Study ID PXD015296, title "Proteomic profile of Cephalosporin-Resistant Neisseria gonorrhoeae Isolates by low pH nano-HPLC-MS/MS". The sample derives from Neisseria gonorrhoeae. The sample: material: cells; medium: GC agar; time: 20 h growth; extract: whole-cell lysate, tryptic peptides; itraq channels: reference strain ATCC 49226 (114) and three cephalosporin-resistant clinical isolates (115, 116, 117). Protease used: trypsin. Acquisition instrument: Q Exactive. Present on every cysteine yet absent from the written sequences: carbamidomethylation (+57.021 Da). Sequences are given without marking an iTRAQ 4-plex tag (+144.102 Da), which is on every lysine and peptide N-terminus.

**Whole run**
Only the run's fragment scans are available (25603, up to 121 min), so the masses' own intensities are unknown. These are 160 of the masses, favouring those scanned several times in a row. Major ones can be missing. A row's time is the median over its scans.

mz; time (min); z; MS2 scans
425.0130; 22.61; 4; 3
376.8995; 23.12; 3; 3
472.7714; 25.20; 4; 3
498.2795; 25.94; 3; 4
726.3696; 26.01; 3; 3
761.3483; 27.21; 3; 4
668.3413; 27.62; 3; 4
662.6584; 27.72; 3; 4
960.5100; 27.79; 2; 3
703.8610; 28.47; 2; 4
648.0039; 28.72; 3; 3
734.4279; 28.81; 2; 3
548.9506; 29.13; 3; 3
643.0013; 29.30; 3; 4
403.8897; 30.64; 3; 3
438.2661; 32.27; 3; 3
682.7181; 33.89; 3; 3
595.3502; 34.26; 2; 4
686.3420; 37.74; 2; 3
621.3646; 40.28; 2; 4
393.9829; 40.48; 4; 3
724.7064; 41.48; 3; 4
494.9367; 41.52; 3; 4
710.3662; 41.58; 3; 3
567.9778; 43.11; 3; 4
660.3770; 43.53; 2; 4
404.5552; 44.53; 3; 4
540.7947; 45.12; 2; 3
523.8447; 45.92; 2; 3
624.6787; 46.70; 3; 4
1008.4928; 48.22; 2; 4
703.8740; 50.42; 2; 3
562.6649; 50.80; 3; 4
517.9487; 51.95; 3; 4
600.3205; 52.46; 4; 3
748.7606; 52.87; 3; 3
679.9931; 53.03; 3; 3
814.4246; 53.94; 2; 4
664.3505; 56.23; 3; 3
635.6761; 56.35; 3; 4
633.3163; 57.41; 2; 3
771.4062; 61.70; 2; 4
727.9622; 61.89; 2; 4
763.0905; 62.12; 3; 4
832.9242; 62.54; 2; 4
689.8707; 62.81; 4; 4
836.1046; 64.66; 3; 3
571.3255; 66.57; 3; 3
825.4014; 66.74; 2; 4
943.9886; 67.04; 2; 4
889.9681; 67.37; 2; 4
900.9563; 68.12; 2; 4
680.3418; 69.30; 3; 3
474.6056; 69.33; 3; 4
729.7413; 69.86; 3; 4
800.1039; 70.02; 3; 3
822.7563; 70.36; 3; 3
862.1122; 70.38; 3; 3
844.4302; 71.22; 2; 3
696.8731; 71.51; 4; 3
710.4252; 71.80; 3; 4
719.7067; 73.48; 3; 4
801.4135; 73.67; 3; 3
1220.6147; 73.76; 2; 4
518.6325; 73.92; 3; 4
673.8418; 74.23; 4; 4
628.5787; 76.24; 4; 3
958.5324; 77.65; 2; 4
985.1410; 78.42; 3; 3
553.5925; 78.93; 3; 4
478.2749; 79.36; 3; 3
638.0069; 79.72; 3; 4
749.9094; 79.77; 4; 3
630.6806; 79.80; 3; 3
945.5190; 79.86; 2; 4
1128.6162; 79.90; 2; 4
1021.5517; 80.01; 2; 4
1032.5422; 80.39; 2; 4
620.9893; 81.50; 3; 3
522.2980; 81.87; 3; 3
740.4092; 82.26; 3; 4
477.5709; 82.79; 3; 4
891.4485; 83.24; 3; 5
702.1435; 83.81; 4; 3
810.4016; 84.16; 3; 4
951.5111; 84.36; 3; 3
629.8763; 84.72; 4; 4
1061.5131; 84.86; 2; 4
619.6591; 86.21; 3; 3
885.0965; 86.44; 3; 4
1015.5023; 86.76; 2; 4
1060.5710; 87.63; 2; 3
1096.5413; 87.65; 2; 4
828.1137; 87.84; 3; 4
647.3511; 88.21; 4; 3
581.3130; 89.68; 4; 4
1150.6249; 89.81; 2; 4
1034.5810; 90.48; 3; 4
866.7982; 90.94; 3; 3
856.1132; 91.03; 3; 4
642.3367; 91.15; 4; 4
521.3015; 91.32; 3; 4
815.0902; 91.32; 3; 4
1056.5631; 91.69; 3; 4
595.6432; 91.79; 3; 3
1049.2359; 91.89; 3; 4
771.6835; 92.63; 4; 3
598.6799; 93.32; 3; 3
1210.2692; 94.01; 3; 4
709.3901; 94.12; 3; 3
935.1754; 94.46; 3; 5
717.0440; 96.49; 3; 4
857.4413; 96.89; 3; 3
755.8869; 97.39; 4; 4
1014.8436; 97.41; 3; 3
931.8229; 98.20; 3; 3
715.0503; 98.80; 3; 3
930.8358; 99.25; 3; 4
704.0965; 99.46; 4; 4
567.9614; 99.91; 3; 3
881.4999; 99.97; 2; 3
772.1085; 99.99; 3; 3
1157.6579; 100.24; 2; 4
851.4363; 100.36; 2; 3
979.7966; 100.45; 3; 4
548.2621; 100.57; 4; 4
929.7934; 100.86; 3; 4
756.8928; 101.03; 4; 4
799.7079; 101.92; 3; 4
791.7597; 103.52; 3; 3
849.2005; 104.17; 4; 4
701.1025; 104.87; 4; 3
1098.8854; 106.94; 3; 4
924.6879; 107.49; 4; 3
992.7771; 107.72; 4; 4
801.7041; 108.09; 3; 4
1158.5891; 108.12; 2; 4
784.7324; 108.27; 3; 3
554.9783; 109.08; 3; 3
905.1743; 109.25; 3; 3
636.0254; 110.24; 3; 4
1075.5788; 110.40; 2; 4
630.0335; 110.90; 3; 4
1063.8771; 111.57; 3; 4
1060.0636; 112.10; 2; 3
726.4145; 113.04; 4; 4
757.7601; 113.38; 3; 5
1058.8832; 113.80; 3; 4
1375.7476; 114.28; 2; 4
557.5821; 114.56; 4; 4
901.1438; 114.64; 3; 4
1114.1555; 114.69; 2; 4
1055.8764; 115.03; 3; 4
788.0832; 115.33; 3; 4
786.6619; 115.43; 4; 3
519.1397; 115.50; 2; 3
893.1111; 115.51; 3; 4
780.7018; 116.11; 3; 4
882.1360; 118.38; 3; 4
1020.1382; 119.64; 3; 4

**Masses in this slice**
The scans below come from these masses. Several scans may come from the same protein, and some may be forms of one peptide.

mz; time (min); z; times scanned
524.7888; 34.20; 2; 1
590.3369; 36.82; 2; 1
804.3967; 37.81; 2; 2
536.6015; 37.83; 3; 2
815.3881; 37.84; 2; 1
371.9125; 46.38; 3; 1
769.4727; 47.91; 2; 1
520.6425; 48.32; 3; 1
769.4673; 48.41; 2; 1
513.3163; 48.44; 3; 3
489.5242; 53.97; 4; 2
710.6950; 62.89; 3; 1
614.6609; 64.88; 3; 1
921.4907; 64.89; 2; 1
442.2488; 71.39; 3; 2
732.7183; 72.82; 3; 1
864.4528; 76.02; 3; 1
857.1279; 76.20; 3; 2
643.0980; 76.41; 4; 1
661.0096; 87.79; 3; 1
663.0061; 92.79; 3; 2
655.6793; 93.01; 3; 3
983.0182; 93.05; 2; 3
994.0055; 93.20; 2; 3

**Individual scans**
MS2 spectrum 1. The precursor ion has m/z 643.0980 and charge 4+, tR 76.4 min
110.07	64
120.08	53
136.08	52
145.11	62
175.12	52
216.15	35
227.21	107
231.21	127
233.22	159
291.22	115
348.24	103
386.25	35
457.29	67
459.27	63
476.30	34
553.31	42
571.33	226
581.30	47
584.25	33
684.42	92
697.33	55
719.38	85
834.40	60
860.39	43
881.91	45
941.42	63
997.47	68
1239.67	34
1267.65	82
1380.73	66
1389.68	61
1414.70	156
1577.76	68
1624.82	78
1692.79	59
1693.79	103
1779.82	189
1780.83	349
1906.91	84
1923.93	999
Plausible peptides:
1. AIGANLPEYGHLPM[Oxidation]ILNEQGK, 0.99
From: Glutamate--tRNA ligase (gltX, Q5F5J8)
Peaks accounted for: 571.33 b5 | 291.22 y1 | 348.24 y2 | 684.42 b6 | 719.38 y5 | 1267.65 b11 | 1624.82 b14 | 457.29 b4 | 1380.73 b12 | 110.07 immonium H | 459.27 y3-NH3 | 145.11 cleaved tag | 697.33 int(PEYGHL) | 136.08 immonium Y | 386.25 b3 | 216.15 b1 | 476.30 y3 | 1239.67 a11 | 584.25 int(PEYGH)

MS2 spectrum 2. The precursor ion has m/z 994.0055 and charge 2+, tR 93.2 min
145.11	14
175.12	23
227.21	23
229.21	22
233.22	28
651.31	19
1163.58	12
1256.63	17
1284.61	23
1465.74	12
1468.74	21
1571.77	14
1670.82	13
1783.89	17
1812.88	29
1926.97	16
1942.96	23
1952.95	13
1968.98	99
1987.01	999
Plausible peptides:
1. FTEEIAGLQEIAMVNR, carrying a sodium ion in place of a proton (+21.982 Da) at an undetermined site, 0.40
From: NADH-quinone oxidoreductase (NGO_1745, Q5F621), if the peptide is right
Peaks accounted for: 1987.01 precursor | 1812.88 b15 | 1284.61 b10 | 175.12 y1 | 1468.74 b12 | 651.31 b4 | 1256.63 a10 | 145.11 cleaved tag | 1465.74 y13

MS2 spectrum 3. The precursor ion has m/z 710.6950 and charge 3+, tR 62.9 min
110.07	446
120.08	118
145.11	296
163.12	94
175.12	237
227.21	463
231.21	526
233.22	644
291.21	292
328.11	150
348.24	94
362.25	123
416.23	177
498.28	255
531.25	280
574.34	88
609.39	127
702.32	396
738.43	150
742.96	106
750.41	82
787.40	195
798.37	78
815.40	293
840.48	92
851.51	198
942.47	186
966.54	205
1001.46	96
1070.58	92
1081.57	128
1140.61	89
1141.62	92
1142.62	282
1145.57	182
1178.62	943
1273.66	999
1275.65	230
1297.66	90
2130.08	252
Plausible peptides:
1. VGDN[Deamidated]GGGIHPDDIELALHR, 0.99
From: DNA mismatch repair protein MutL (mutL, Q5F8M6)
Peaks accounted for: 1178.62 y10 | 110.07 immonium H | 702.32 b7 | 145.11 cleaved tag | 815.40 b8 | 531.25 b4 | 2130.08 precursor | 175.12 y1 | 966.54 y8 | 851.51 y7 | 787.40 a8 | 416.23 b3 | 328.11 int(PDD) | 738.43 y6 | 1081.57 y9 | 609.39 y5 | 1297.66 y11-H2O | 798.37 b8-NH3

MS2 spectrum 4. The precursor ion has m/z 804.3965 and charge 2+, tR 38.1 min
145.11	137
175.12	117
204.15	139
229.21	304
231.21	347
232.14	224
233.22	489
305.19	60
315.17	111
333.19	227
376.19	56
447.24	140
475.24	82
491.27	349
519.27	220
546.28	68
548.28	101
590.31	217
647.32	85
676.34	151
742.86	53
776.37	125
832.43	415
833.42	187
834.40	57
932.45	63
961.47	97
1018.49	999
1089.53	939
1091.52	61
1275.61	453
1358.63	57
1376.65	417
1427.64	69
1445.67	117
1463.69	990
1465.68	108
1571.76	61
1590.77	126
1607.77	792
Plausible peptides:
1. STWAGEGVQTASNR, 0.99
From: NADH-quinone oxidoreductase (NGO_1745, Q5F621)
Peaks accounted for: 1018.49 y10 | 1089.53 y11 | 1275.61 y12 | 1376.65 y13 | 832.43 y8 | 491.27 a3 | 333.19 b2 | 232.14 b1 | 519.27 b3 | 590.31 b4 | 676.34 y6 | 204.15 a1 | 145.11 cleaved tag | 776.37 b6 | 175.12 y1 | 548.28 y5 | 961.47 y9 | 647.32 b5 | 932.45 b8 | 305.19 a2 | 376.19 y3

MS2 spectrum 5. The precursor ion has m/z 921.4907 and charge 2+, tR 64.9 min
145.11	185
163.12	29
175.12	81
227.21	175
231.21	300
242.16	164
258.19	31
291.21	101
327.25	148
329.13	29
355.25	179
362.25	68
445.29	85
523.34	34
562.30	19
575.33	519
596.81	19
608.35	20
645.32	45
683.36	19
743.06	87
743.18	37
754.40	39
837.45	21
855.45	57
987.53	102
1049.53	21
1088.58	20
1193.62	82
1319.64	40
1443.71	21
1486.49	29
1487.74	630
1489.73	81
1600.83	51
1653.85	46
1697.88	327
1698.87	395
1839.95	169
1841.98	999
Plausible peptides:
1. PLPACATPVTDGMIVR, 0.99
From: NADH-quinone oxidoreductase (NGO_1745, Q5F621)
Peaks accounted for: 1841.98 precursor | 1487.74 y14 | 575.33 y5 | 145.11 cleaved tag | 355.25 b2 | 242.16 b1 | 327.25 a2 | 987.53 y9 | 175.12 y1 | 855.45 b7 | 1600.83 y15 | 1319.64 y12 | 754.40 b6 | 523.34 b4 | 329.13 int(PAC) | 837.45 b7-H2O | 1088.58 y10 | 683.36 b5

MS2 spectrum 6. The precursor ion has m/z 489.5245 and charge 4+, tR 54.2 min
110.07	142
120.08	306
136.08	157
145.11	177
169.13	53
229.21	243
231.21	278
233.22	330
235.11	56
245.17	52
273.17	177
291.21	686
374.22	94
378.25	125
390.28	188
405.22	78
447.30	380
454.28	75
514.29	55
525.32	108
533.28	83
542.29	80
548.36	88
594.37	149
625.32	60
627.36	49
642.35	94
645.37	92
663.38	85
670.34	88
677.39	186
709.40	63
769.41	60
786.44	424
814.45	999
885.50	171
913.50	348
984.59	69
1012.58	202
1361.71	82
Plausible peptides: unidentified

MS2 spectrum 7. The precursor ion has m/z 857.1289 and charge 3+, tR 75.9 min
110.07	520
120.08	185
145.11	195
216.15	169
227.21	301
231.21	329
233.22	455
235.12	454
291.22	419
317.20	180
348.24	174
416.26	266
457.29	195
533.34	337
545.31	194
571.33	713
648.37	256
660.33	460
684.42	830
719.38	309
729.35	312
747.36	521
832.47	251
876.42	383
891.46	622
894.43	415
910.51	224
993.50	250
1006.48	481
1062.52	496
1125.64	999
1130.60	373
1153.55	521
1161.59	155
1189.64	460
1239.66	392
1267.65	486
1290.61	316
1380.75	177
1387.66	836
The same neutral mass as scan 1, at another charge and at about the same time. Shared peaks include scan 1's b4, b5, b6, b11, b12, y1, y2 and y5.
Plausible peptides:
1. AIGANLPEYGHLPM[Oxidation]ILNEQGK, 0.99
From: Glutamate--tRNA ligase (gltX, Q5F5J8)
Peaks accounted for: 1125.64 y9-CH4SO | 684.42 b6 | 571.33 b5 | 110.07 immonium H | 1267.65 b11 | 1189.64 y9 | 291.22 y1 | 1239.66 a11 | 1130.60 b10 | 719.38 y5 | 832.47 y6 | 910.51 b8 | 145.11 cleaved tag | 457.29 b4 | 1380.75 b12 | 348.24 y2 | 216.15 b1

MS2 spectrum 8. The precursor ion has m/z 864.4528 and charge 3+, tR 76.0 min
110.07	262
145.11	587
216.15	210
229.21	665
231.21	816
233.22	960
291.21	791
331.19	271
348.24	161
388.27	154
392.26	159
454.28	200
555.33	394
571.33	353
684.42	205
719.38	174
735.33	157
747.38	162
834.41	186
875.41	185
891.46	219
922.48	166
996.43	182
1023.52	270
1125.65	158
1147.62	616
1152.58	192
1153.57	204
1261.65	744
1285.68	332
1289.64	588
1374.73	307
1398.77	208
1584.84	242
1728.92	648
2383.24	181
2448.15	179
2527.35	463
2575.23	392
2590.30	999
Plausible peptides:
1. AIGANLPEYGHLPM[Oxidation]ILNEQGK + a sodium ion in place of a proton (+21.982 Da) (site open), 0.40
From: Glutamate--tRNA ligase (gltX, Q5F5J8), if the peptide is right
Peaks accounted for: 291.21 y1 | 1289.64 b11 | 145.11 cleaved tag | 571.33 b5 | 1285.68 y10-NH3 | 110.07 immonium H | 216.15 b1 | 684.42 b6 | 1152.58 b10 | 719.38 y5 | 348.24 y2 | 1125.65 y9-CH4SO

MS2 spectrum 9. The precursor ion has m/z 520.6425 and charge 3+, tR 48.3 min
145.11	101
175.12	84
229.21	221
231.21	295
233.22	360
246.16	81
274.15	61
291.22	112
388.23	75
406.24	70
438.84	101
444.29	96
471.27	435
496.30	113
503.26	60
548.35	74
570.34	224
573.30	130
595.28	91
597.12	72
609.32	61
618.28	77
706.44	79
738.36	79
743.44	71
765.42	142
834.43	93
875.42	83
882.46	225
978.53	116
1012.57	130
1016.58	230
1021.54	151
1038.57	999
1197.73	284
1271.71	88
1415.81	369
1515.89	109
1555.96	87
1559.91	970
Plausible peptides: unassigned

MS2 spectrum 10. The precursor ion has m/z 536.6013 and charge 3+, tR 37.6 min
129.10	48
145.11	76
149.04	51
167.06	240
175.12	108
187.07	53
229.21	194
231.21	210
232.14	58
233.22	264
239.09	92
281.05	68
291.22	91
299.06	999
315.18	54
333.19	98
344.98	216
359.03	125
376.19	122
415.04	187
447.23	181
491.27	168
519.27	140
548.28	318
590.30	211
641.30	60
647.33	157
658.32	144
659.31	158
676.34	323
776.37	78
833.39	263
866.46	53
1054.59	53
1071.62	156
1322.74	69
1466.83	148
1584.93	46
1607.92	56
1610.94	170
Same neutral mass as scan 4, in a different charge state and at about the same time. The peaks in common include scan 4's b3, b4, b5, b6, y1, y3, y5 and y6.
Plausible peptides:
1. STWAGEGVQTASNR, 0.99
From: NADH-quinone oxidoreductase (NGO_1745, Q5F621)
Peaks accounted for: 676.34 y6 | 548.28 y5 | 833.39 b7 | 590.30 b4 | 447.23 y4 | 491.27 a3 | 659.31 y6-NH3 | 647.33 b5 | 658.32 y6-H2O | 519.27 b3 | 376.19 y3 | 175.12 y1 | 333.19 b2 | 776.37 b6 | 145.11 cleaved tag | 232.14 b1 | 315.18 b2-H2O | 187.07 int(GE)

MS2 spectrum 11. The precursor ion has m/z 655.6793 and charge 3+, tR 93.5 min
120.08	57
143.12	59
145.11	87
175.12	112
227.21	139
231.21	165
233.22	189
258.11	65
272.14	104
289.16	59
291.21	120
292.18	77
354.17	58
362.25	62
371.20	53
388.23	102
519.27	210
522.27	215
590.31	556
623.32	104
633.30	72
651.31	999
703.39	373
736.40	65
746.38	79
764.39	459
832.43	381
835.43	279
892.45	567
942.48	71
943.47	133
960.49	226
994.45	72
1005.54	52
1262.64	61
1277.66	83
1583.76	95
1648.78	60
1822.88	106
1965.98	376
Plausible peptides:
1. FTEEIAGLQEIAMVNR, 0.99
From: NADH-quinone oxidoreductase (NGO_1745, Q5F621)
Peaks accounted for: 651.31 b4 | 892.45 b7 | 590.31 y5 | 764.39 b5 | 832.43 y7 | 703.39 y6 | 835.43 b6 | 960.49 y8 | 522.27 b3 | 519.27 y4 | 943.47 y8-NH3 | 175.12 y1 | 272.14 y2-NH3 | 623.32 a4 | 388.23 y3 | 145.11 cleaved tag | 746.38 b5-H2O | 292.18 b1 | 633.30 b4-H2O | 942.48 y8-H2O | 258.11 int(QE) | 736.40 a5 | 1262.64 b10 | 289.16 y2 | 120.08 immonium F | 371.20 y3-NH3 | 1005.54 b8

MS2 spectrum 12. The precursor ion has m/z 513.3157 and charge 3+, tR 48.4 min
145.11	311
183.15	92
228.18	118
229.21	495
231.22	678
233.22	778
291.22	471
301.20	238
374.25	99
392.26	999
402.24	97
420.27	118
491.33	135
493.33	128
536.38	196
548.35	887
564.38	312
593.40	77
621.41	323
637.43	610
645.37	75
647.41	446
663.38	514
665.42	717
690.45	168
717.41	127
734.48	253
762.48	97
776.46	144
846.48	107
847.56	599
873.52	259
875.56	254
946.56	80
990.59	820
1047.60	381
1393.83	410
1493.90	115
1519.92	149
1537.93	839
Plausible peptides:
1. FKTPLDGVTK, 0.99
From: Glutamate--tRNA ligase (gltX, Q5F5J8)
Peaks accounted for: 392.26 y2 | 548.35 y4 | 1537.93 precursor | 990.59 b6 | 665.42 b3 | 637.43 a3 | 847.56 a5 | 663.38 y5 | 291.22 y1 | 647.41 b3-H2O | 1047.60 b7 | 564.38 b2 | 145.11 cleaved tag | 873.52 y7 | 875.56 b5 | 734.48 a4 | 536.38 a2 | 776.46 y6 | 491.33 y3 | 374.25 y2-H2O | 762.48 b4 | 645.37 y5-H2O

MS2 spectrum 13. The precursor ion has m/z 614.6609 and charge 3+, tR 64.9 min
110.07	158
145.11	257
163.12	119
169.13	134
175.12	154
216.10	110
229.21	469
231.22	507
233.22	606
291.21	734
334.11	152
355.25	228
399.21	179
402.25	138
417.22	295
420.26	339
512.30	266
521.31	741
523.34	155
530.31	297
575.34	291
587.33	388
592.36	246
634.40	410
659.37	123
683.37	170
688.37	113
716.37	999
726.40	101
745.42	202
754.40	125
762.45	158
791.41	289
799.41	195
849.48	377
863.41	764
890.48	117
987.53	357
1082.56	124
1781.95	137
The same neutral mass as scan 5, at another charge and at about the same time. Shared peaks include that scan's b2, b4, b5, b6, y1, y5 and y9.
Plausible peptides:
1. PLPACATPVTDGMIVR, 0.99
From: NADH-quinone oxidoreductase (NGO_1745, Q5F621)
Peaks accounted for: 987.53 y9 | 575.34 y5 | 791.41 y7 | 145.11 cleaved tag | 355.25 b2 | 683.37 b5 | 523.34 b4 | 175.12 y1 | 754.40 b6 | 890.48 y8

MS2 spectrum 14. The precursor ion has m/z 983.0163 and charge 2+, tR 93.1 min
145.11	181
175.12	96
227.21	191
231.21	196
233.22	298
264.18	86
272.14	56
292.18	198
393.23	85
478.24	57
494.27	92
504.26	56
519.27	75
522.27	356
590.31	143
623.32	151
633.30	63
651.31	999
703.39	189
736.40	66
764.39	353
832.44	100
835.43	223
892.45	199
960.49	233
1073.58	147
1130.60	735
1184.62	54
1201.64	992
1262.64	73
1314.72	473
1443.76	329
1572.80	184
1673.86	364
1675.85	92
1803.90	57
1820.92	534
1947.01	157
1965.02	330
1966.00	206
Same neutral mass as scan 11, at another charge and at about the same time. The peaks in common include scan 11's b7, b10, y1, y4, y5, y6, y7 and y8.
Plausible peptides:
1. FTEEIAGLQEIAMVNR, 0.99
From: NADH-quinone oxidoreductase (NGO_1745, Q5F621)
Peaks accounted for: 651.31 b4 | 1201.64 y11 | 1130.60 y10 | 1314.72 y12 | 1673.86 y15 | 522.27 b3 | 764.39 b5 | 1965.02 precursor | 1443.76 y13 | 960.49 y8 | 835.43 b6 | 892.45 b7 | 292.18 b1 | 703.39 y6 | 1572.80 y14 | 145.11 cleaved tag | 623.32 a4 | 1073.58 y9 | 590.31 y5 | 832.44 y7 | 175.12 y1 | 494.27 a3 | 264.18 a1 | 393.23 b2 | 519.27 y4 | 1262.64 b10 | 736.40 a5 | 633.30 b4-H2O | 272.14 y2-NH3 | 504.26 b3-H2O | 1184.62 y11-NH3

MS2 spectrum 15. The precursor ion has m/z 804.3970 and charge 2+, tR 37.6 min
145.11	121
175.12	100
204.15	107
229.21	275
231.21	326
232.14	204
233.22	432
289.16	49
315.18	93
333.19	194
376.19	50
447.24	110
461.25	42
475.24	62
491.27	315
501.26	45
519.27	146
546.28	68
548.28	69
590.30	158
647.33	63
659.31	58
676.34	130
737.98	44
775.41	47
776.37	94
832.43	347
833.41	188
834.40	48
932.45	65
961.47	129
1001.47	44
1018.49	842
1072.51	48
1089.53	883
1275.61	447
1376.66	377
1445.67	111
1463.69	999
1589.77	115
Same precursor as scan 4. Recurring here: scan 4's y5, y6, y8, y9, y10, y11, y12 and y13.
Plausible peptides:
1. STWAGEGVQTASNR, 0.99
From: NADH-quinone oxidoreductase (NGO_1745, Q5F621)
Peaks accounted for: 1089.53 y11 | 1018.49 y10 | 1275.61 y12 | 1376.66 y13 | 832.43 y8 | 491.27 a3 | 232.14 b1 | 333.19 b2 | 590.30 b4 | 519.27 b3 | 676.34 y6 | 961.47 y9 | 145.11 cleaved tag | 204.15 a1 | 175.12 y1 | 776.37 b6 | 315.18 b2-H2O | 548.28 y5 | 932.45 b8 | 647.33 b5 | 659.31 y6-NH3 | 376.19 y3 | 289.16 y2 | 1072.51 y11-NH3 | 775.41 y7 | 501.26 b3-H2O | 1001.47 y10-NH3

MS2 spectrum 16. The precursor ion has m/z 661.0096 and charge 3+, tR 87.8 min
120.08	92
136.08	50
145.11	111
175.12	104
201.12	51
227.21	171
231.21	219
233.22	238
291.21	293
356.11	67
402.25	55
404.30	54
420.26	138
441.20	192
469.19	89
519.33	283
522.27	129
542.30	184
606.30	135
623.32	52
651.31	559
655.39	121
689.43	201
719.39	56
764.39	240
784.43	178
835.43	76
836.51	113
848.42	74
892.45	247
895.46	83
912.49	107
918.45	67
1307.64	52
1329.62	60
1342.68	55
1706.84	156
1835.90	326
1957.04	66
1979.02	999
Compared with scan 14, this peptide measures about 15.99 Da heavier. The peaks in common include that scan's b3, b4, b5, b6, b7 and y1. Shifted by that mass: that scan's y5 to 606.30, y6 to 719.39, y7 to 848.42.
Plausible peptides:
1. FTEEIAGLQEIAM[Oxidation]VNR, 0.99
From: NADH-quinone oxidoreductase (NGO_1745, Q5F621)
Peaks accounted for: 651.31 b4 | 892.45 b7 | 764.39 b5 | 542.30 y5-CH4SO | 784.43 y7-CH4SO | 606.30 y5 | 522.27 b3 | 145.11 cleaved tag | 912.49 y8-CH4SO | 175.12 y1 | 120.08 immonium F | 835.43 b6 | 848.42 y7 | 719.39 y6 | 623.32 a4

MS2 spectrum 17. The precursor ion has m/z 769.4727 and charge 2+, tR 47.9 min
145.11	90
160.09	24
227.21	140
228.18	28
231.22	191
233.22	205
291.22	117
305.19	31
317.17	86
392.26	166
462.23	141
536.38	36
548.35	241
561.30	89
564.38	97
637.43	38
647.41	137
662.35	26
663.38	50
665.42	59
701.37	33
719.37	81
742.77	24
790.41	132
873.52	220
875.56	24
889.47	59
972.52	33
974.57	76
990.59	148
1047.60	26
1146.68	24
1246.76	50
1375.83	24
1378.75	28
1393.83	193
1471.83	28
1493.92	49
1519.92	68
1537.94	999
The same neutral mass as scan 12, at another charge. Recurring here: scan 12's b3, b5, b6, y1, y2, y4, y5 and y7.
Plausible peptides:
1. FKTPLDGVTK, 0.99
From: Glutamate--tRNA ligase (gltX, Q5F5J8)
Peaks accounted for: 1537.94 precursor | 548.35 y4 | 873.52 y7 | 392.26 y2 | 990.59 b6 | 647.41 b3-H2O | 291.22 y1 | 564.38 b2 | 145.11 cleaved tag | 974.57 y8 | 665.42 b3 | 1246.76 y9 | 663.38 y5 | 637.43 a3 | 536.38 a2 | 875.56 b5 | 1146.68 b8

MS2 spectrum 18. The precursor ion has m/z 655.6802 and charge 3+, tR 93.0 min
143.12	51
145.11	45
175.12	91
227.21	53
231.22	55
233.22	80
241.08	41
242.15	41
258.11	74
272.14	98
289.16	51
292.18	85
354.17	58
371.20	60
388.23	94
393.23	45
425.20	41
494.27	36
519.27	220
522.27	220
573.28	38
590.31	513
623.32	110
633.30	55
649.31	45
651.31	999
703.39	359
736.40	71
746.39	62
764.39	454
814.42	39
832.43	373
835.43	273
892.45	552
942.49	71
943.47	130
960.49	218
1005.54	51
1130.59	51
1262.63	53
The same neutral mass as scan 14, at another charge and at about the same time. The peaks in common include scan 14's b10, y1, y4, y5, y6, y7, y8 and y10.
Plausible peptides:
1. FTEEIAGLQEIAMVNR, 0.99
From: NADH-quinone oxidoreductase (NGO_1745, Q5F621)
Peaks accounted for: 651.31 b4 | 892.45 b7 | 590.31 y5 | 764.39 b5 | 832.43 y7 | 703.39 y6 | 835.43 b6 | 519.27 y4 | 522.27 b3 | 960.49 y8 | 943.47 y8-NH3 | 623.32 a4 | 272.14 y2-NH3 | 388.23 y3 | 175.12 y1 | 292.18 b1 | 258.11 int(QE) | 942.49 y8-H2O | 736.40 a5 | 746.39 b5-H2O | 371.20 y3-NH3 | 633.30 b4-H2O | 1262.63 b10 | 1130.59 y10 | 1005.54 b8 | 289.16 y2 | 393.23 b2 | 145.11 cleaved tag | 242.15 int(LQ) | 814.42 y7-H2O | 573.28 y5-NH3 | 494.27 a3

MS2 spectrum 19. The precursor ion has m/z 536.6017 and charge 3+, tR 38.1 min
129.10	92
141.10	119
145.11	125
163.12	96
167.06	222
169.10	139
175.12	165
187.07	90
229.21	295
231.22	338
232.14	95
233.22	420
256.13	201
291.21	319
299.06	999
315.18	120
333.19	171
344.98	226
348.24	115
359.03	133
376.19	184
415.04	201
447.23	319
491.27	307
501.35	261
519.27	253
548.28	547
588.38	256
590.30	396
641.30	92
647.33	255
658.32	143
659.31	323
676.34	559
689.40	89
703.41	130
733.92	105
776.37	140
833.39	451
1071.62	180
The same precursor as scan 10. Shared peaks include that scan's b5, b6, b7, y1, y3, y4, y5 and y6.
Plausible peptides:
1. STWAGEGVQTASNR, 0.99
From: NADH-quinone oxidoreductase (NGO_1745, Q5F621)
Peaks accounted for: 676.34 y6 | 548.28 y5 | 833.39 b7 | 590.30 b4 | 659.31 y6-NH3 | 447.23 y4 | 491.27 a3 | 647.33 b5 | 519.27 b3 | 376.19 y3 | 333.19 b2 | 175.12 y1 | 658.32 y6-H2O | 776.37 b6 | 145.11 cleaved tag | 315.18 b2-H2O | 232.14 b1 | 187.07 int(GE)

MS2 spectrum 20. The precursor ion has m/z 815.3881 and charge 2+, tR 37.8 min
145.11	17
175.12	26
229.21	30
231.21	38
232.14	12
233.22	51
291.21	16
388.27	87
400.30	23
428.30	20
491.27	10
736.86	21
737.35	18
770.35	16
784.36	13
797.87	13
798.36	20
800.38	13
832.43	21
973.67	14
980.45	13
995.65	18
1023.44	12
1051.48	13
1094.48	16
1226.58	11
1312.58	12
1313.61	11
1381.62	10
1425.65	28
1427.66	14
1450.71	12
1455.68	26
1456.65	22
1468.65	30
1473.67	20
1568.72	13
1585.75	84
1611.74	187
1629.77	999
Plausible peptides:
1. STWAGEGVQTASNR with a sodium ion in place of a proton (+21.982 Da) (unlocalised), 0.40
From: NADH-quinone oxidoreductase (NGO_1745, Q5F621), if the peptide is right
Peaks accounted for: 1629.77 precursor | 1455.68 b13 | 175.12 y1 | 832.43 y8 | 798.36 b6 | 145.11 cleaved tag | 1094.48 y11-NH3 | 770.35 a6 | 1427.66 a13 | 232.14 b1 | 1023.44 y10-NH3 | 1381.62 y13-NH3 | 491.27 a3

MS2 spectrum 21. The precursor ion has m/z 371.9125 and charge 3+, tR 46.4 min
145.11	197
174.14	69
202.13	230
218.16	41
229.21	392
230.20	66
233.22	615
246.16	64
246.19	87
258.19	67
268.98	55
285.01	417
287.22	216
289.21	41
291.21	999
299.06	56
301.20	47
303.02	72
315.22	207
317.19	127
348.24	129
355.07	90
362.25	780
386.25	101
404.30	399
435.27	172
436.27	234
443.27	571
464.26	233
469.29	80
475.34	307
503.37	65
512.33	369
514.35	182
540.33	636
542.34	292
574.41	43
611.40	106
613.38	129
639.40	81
Plausible peptides:
1. GIGPAVLAK, 0.99
From: ComE1 (comEA_2, A0A378VVT8)
Peaks accounted for: 291.21 y1 | 362.25 y2 | 540.33 b5 | 512.33 a5 | 475.34 y3 | 202.13 b1 | 287.22 a2 | 315.22 b2 | 145.11 cleaved tag | 611.40 a6 | 639.40 b6 | 469.29 b4 | 174.14 a1 | 574.41 y4
Further peaks fit a co-eluting peptide: LAGGVAVIK, 3+, precursor 372.58. Ions: 386.25 b3 | 404.30 y2 | 443.27 b4 | 503.37 y3 | 542.34 b5 | 613.38 b6

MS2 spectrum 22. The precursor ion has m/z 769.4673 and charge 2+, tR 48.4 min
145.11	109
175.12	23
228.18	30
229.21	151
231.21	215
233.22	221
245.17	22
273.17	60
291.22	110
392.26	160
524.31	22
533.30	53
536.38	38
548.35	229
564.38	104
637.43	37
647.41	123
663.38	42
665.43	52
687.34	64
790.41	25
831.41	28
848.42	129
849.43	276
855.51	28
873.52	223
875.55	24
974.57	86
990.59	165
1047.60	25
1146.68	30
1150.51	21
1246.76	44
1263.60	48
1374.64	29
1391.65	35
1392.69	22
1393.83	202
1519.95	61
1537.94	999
Same neutral mass as scan 12, in a different charge state and at about the same time. Recurring here: scan 12's b5, b6, b7, y1, y2, y4, y5 and y7.
Plausible peptides:
1. FKTPLDGVTK, 0.99
From: Glutamate--tRNA ligase (gltX, Q5F5J8)
Peaks accounted for: 1537.94 precursor | 548.35 y4 | 873.52 y7 | 990.59 b6 | 392.26 y2 | 647.41 b3-H2O | 291.22 y1 | 145.11 cleaved tag | 564.38 b2 | 974.57 y8 | 665.43 b3 | 1246.76 y9 | 663.38 y5 | 536.38 a2 | 637.43 a3 | 1146.68 b8 | 855.51 y7-H2O | 1047.60 b7 | 875.55 b5 | 524.31 b7^2

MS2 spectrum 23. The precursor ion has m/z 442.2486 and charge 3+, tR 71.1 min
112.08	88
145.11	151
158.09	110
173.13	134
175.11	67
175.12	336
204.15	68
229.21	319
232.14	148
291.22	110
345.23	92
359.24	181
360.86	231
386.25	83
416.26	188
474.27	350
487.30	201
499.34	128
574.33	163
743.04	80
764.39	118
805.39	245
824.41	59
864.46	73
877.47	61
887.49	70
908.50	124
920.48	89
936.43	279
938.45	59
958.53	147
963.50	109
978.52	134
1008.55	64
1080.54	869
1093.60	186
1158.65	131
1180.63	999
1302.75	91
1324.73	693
Plausible peptides: no confident match

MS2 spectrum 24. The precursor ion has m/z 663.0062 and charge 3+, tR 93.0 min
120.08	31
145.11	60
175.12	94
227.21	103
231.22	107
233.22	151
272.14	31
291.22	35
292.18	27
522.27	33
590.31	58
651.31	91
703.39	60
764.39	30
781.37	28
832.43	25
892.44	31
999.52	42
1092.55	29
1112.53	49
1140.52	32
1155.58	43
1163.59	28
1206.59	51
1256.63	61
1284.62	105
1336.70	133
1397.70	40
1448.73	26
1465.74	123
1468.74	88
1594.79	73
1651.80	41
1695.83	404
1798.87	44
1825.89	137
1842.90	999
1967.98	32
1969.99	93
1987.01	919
Plausible peptides: unidentified

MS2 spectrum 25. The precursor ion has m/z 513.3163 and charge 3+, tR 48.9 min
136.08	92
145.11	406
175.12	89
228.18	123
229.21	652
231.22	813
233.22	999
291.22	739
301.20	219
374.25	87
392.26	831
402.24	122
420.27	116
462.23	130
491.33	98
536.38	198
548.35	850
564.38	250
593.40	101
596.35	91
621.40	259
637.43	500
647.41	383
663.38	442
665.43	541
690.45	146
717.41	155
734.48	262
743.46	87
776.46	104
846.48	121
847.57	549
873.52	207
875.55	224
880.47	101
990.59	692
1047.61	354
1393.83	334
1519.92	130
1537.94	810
The same precursor as scan 12. Shared peaks include that scan's b7, y1, y2, y3, y4, y5, y6 and y7.
Plausible peptides:
1. FKTPLDGVTK, 0.99
From: Glutamate--tRNA ligase (gltX, Q5F5J8)
Peaks accounted for: 548.35 y4 | 392.26 y2 | 1537.94 precursor | 291.22 y1 | 990.59 b6 | 665.43 b3 | 637.43 a3 | 663.38 y5 | 145.11 cleaved tag | 647.41 b3-H2O | 1047.61 b7 | 564.38 b2 | 873.52 y7 | 536.38 a2 | 776.46 y6 | 491.33 y3 | 374.25 y2-H2O

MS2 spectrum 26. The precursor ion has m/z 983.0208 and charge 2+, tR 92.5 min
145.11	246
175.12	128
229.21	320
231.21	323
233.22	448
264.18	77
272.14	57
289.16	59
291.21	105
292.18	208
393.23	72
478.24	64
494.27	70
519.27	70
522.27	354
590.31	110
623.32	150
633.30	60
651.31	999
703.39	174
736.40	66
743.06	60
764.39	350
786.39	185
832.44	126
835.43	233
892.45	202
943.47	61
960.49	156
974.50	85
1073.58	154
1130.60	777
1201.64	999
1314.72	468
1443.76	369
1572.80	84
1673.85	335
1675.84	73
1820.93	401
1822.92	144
The same neutral mass as scan 18, at another charge and at about the same time. The peaks in common include scan 18's y1, y2, y4, y5, y6, y7, y8 and y10.
Plausible peptides:
1. FTEEIAGLQEIAMVNR, 0.90
From: NADH-quinone oxidoreductase (NGO_1745, Q5F621)
Peaks accounted for: 651.31 b4 | 1201.64 y11 | 1130.60 y10 | 1314.72 y12 | 1443.76 y13 | 522.27 b3 | 764.39 b5 | 1673.85 y15 | 145.11 cleaved tag | 835.43 b6 | 292.18 b1 | 892.45 b7 | 703.39 y6 | 960.49 y8 | 1073.58 y9 | 623.32 a4 | 175.12 y1 | 832.44 y7 | 590.31 y5 | 974.50 precursor-NH3^2 | 1572.80 y14 | 264.18 a1 | 393.23 b2 | 519.27 y4 | 494.27 a3 | 736.40 a5 | 943.47 y8-NH3 | 633.30 b4-H2O | 289.16 y2 | 272.14 y2-NH3

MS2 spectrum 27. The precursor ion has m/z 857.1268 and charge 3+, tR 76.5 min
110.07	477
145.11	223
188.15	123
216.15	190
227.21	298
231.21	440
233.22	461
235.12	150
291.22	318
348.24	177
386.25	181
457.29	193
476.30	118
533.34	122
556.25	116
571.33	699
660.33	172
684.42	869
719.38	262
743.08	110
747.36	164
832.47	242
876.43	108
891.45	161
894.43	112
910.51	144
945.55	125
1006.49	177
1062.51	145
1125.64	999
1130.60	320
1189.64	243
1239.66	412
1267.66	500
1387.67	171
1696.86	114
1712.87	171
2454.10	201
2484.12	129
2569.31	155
Same neutral mass as scan 1, at another charge and at about the same time. Recurring here: scan 1's b4, b5, b6, b11, y1, y2, y3 and y5.
Plausible peptides:
1. AIGANLPEYGHLPM[Oxidation]ILNEQGK, 0.99
From: Glutamate--tRNA ligase (gltX, Q5F5J8)
Peaks accounted for: 1125.64 y9-CH4SO | 684.42 b6 | 571.33 b5 | 1267.66 b11 | 110.07 immonium H | 1239.66 a11 | 1130.60 b10 | 291.22 y1 | 719.38 y5 | 1189.64 y9 | 832.47 y6 | 145.11 cleaved tag | 457.29 b4 | 216.15 b1 | 386.25 b3 | 348.24 y2 | 910.51 b8 | 945.55 y7 | 188.15 a1 | 476.30 y3

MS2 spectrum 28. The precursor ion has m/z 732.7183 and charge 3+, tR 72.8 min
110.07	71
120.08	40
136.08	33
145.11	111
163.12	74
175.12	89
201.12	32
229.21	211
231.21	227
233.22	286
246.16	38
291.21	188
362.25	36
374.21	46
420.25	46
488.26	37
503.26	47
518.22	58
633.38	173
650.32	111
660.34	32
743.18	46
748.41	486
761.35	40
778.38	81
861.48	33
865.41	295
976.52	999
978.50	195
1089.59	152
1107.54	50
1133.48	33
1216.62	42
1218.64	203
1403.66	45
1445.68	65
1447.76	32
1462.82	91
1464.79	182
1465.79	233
Plausible peptides:
1. KTDDIDLELSQFEQAR, 0.99
From: DNA mismatch repair protein MutL (mutL, Q5F8M6)
Peaks accounted for: 976.52 b6 | 748.41 b4 | 865.41 y7 | 1218.64 b8 | 978.50 y8 | 633.38 b3 | 1089.59 b7 | 650.32 y5 | 145.11 cleaved tag | 175.12 y1 | 778.38 y6 | 1107.54 y9 | 503.26 y4 | 374.21 y3 | 120.08 immonium F | 761.35 y6-NH3 | 246.16 y2 | 861.48 b5 | 201.12 int(LS)

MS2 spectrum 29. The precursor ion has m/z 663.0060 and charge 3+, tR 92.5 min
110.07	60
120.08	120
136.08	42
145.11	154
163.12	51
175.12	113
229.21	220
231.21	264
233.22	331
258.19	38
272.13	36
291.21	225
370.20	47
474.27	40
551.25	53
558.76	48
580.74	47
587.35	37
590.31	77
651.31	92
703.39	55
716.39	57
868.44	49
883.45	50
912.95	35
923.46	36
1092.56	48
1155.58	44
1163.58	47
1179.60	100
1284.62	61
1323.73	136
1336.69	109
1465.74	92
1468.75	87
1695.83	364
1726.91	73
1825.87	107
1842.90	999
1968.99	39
Plausible peptides:
1. FTEEIAGLQEIAMVNR with a sodium ion in place of a proton (+21.982 Da) (unlocalised), 0.40
From: NADH-quinone oxidoreductase (NGO_1745, Q5F621), if the peptide is right
Peaks accounted for: 1695.83 y15 | 145.11 cleaved tag | 120.08 immonium F | 175.12 y1 | 1336.69 y12 | 651.31 b4 | 1465.74 y13 | 1468.75 b12 | 590.31 y5 | 1284.62 b10 | 703.39 y6 | 272.13 y2-NH3

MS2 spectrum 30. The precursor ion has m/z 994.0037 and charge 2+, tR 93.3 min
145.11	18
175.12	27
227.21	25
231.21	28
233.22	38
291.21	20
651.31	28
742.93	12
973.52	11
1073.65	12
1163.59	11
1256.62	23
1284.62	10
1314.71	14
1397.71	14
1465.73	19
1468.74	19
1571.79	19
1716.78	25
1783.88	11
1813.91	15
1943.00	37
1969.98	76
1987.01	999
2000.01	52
Plausible peptides:
1. FTEEIAGLQEIAMVNR with a sodium ion in place of a proton (+21.982 Da) (unlocalised), 0.40
From: NADH-quinone oxidoreductase (NGO_1745, Q5F621), if the peptide is right
Peaks accounted for: 1987.01 precursor | 651.31 b4 | 175.12 y1 | 1256.62 a10 | 1468.74 b12 | 1465.73 y13 | 145.11 cleaved tag | 1397.71 b11 | 1284.62 b10

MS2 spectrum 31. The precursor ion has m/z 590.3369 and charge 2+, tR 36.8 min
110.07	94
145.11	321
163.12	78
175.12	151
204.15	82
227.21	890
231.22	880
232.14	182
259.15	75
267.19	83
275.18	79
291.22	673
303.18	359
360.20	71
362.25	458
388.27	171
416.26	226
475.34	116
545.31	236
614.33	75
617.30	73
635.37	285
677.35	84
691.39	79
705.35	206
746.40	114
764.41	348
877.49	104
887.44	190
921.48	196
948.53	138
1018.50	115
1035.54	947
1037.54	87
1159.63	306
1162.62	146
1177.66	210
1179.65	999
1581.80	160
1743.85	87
Plausible peptides:
1. SAIECIAK, 0.99
From: NADH-quinone oxidoreductase (NGO_1745, Q5F621)
Peaks accounted for: 291.22 y1 | 362.25 y2 | 303.18 b2 | 764.41 y5 | 145.11 cleaved tag | 635.37 y4 | 545.31 b4 | 416.26 b3 | 232.14 b1 | 388.27 a3 | 948.53 y7 | 475.34 y3 | 746.40 y5-H2O | 877.49 y6 | 204.15 a1 | 275.18 a2

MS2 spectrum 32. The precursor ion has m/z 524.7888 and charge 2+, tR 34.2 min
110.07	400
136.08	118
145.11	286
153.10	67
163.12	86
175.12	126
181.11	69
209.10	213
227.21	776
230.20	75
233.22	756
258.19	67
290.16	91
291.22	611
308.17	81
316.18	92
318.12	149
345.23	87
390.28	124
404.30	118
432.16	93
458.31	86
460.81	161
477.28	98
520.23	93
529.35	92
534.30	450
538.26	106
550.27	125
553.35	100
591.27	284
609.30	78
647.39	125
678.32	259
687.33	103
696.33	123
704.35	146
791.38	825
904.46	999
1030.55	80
Plausible peptides:
1. LSIAANCR, 0.99
From: NADH-quinone oxidoreductase (NGO_1745, Q5F621)
Peaks accounted for: 791.38 y7 | 145.11 cleaved tag | 591.27 y5 | 318.12 y2-NH3 | 704.35 y6 | 175.12 y1 | 687.33 y6-NH3 | 432.16 y3-NH3 | 520.23 y4 | 529.35 b4 | 345.23 b2 | 458.31 b3 | 230.20 a1 | 258.19 b1

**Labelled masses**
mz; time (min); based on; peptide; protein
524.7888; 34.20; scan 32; LSIAANCR; NADH-quinone oxidoreductase (Q5F621)
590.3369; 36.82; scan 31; SAIECIAK; NADH-quinone oxidoreductase (Q5F621)
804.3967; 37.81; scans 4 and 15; STWAGEGVQTASNR; NADH-quinone oxidoreductase (Q5F621)
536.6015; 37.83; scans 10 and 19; STWAGEGVQTASNR; NADH-quinone oxidoreductase (Q5F621)
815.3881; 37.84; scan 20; STWAGEGVQTASNR plus a sodium ion in place of a proton (+21.982 Da), site not determined (only a guess); NADH-quinone oxidoreductase (Q5F621), if the peptide is right
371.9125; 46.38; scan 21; GIGPAVLAK; ComE1 (A0A378VVT8)
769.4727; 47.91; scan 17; FKTPLDGVTK; gltX
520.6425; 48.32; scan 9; unassigned; -
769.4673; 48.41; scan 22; FKTPLDGVTK; gltX
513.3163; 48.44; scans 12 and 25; FKTPLDGVTK; gltX
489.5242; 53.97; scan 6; unassigned; -
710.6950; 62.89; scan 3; VGDN[Deamidated]GGGIHPDDIELALHR; mutL
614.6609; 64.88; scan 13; PLPACATPVTDGMIVR; NADH-quinone oxidoreductase (Q5F621)
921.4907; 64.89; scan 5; PLPACATPVTDGMIVR; NADH-quinone oxidoreductase (Q5F621)
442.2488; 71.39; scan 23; unassigned; -
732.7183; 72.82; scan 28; KTDDIDLELSQFEQAR; mutL
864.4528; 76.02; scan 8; AIGANLPEYGHLPM[Oxidation]ILNEQGK and a sodium ion in place of a proton (+21.982 Da), position not fixed by the fragments (only a guess); gltX, if the peptide is right
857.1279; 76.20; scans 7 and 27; AIGANLPEYGHLPM[Oxidation]ILNEQGK; gltX
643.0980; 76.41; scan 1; AIGANLPEYGHLPM[Oxidation]ILNEQGK; gltX
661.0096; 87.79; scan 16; FTEEIAGLQEIAM[Oxidation]VNR; NADH-quinone oxidoreductase (Q5F621)
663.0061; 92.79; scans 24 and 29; FTEEIAGLQEIAMVNR with a sodium ion in place of a proton (+21.982 Da) (unlocalised) (only a guess); NADH-quinone oxidoreductase (Q5F621), if the peptide is right
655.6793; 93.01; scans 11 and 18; FTEEIAGLQEIAMVNR; NADH-quinone oxidoreductase (Q5F621)
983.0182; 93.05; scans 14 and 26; FTEEIAGLQEIAMVNR; NADH-quinone oxidoreductase (Q5F621)
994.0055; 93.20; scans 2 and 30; FTEEIAGLQEIAMVNR and a sodium ion in place of a proton (+21.982 Da), position not fixed by the fragments (only a guess); NADH-quinone oxidoreductase (Q5F621), if the peptide is right

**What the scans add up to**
- Scans 1, 7, 12, 17, 22, 25 and 27: 2 peptides of Glutamate--tRNA ligase (gltX, Q5F5J8). These scans cover residues 147-156 and 221-241 of its 464 residues. Scan 8 may belong here too.
- Scans 3 and 28: 2 peptides of DNA mismatch repair protein MutL (mutL, Q5F8M6). These scans cover residues 57-75 and 422-437 of its 658 residues.
- Scans 4, 5, 10, 11, 13, 14, 15, 16, 18, 19, 26, 31 and 32: 5 peptides of NADH-quinone oxidoreductase (NGO_1745, Q5F621). These scans cover residues 39-46, 58-73, 156-171, 299-306 and 642-655 of its 753 residues. Scans 2, 20, 29 and 30 may belong here too.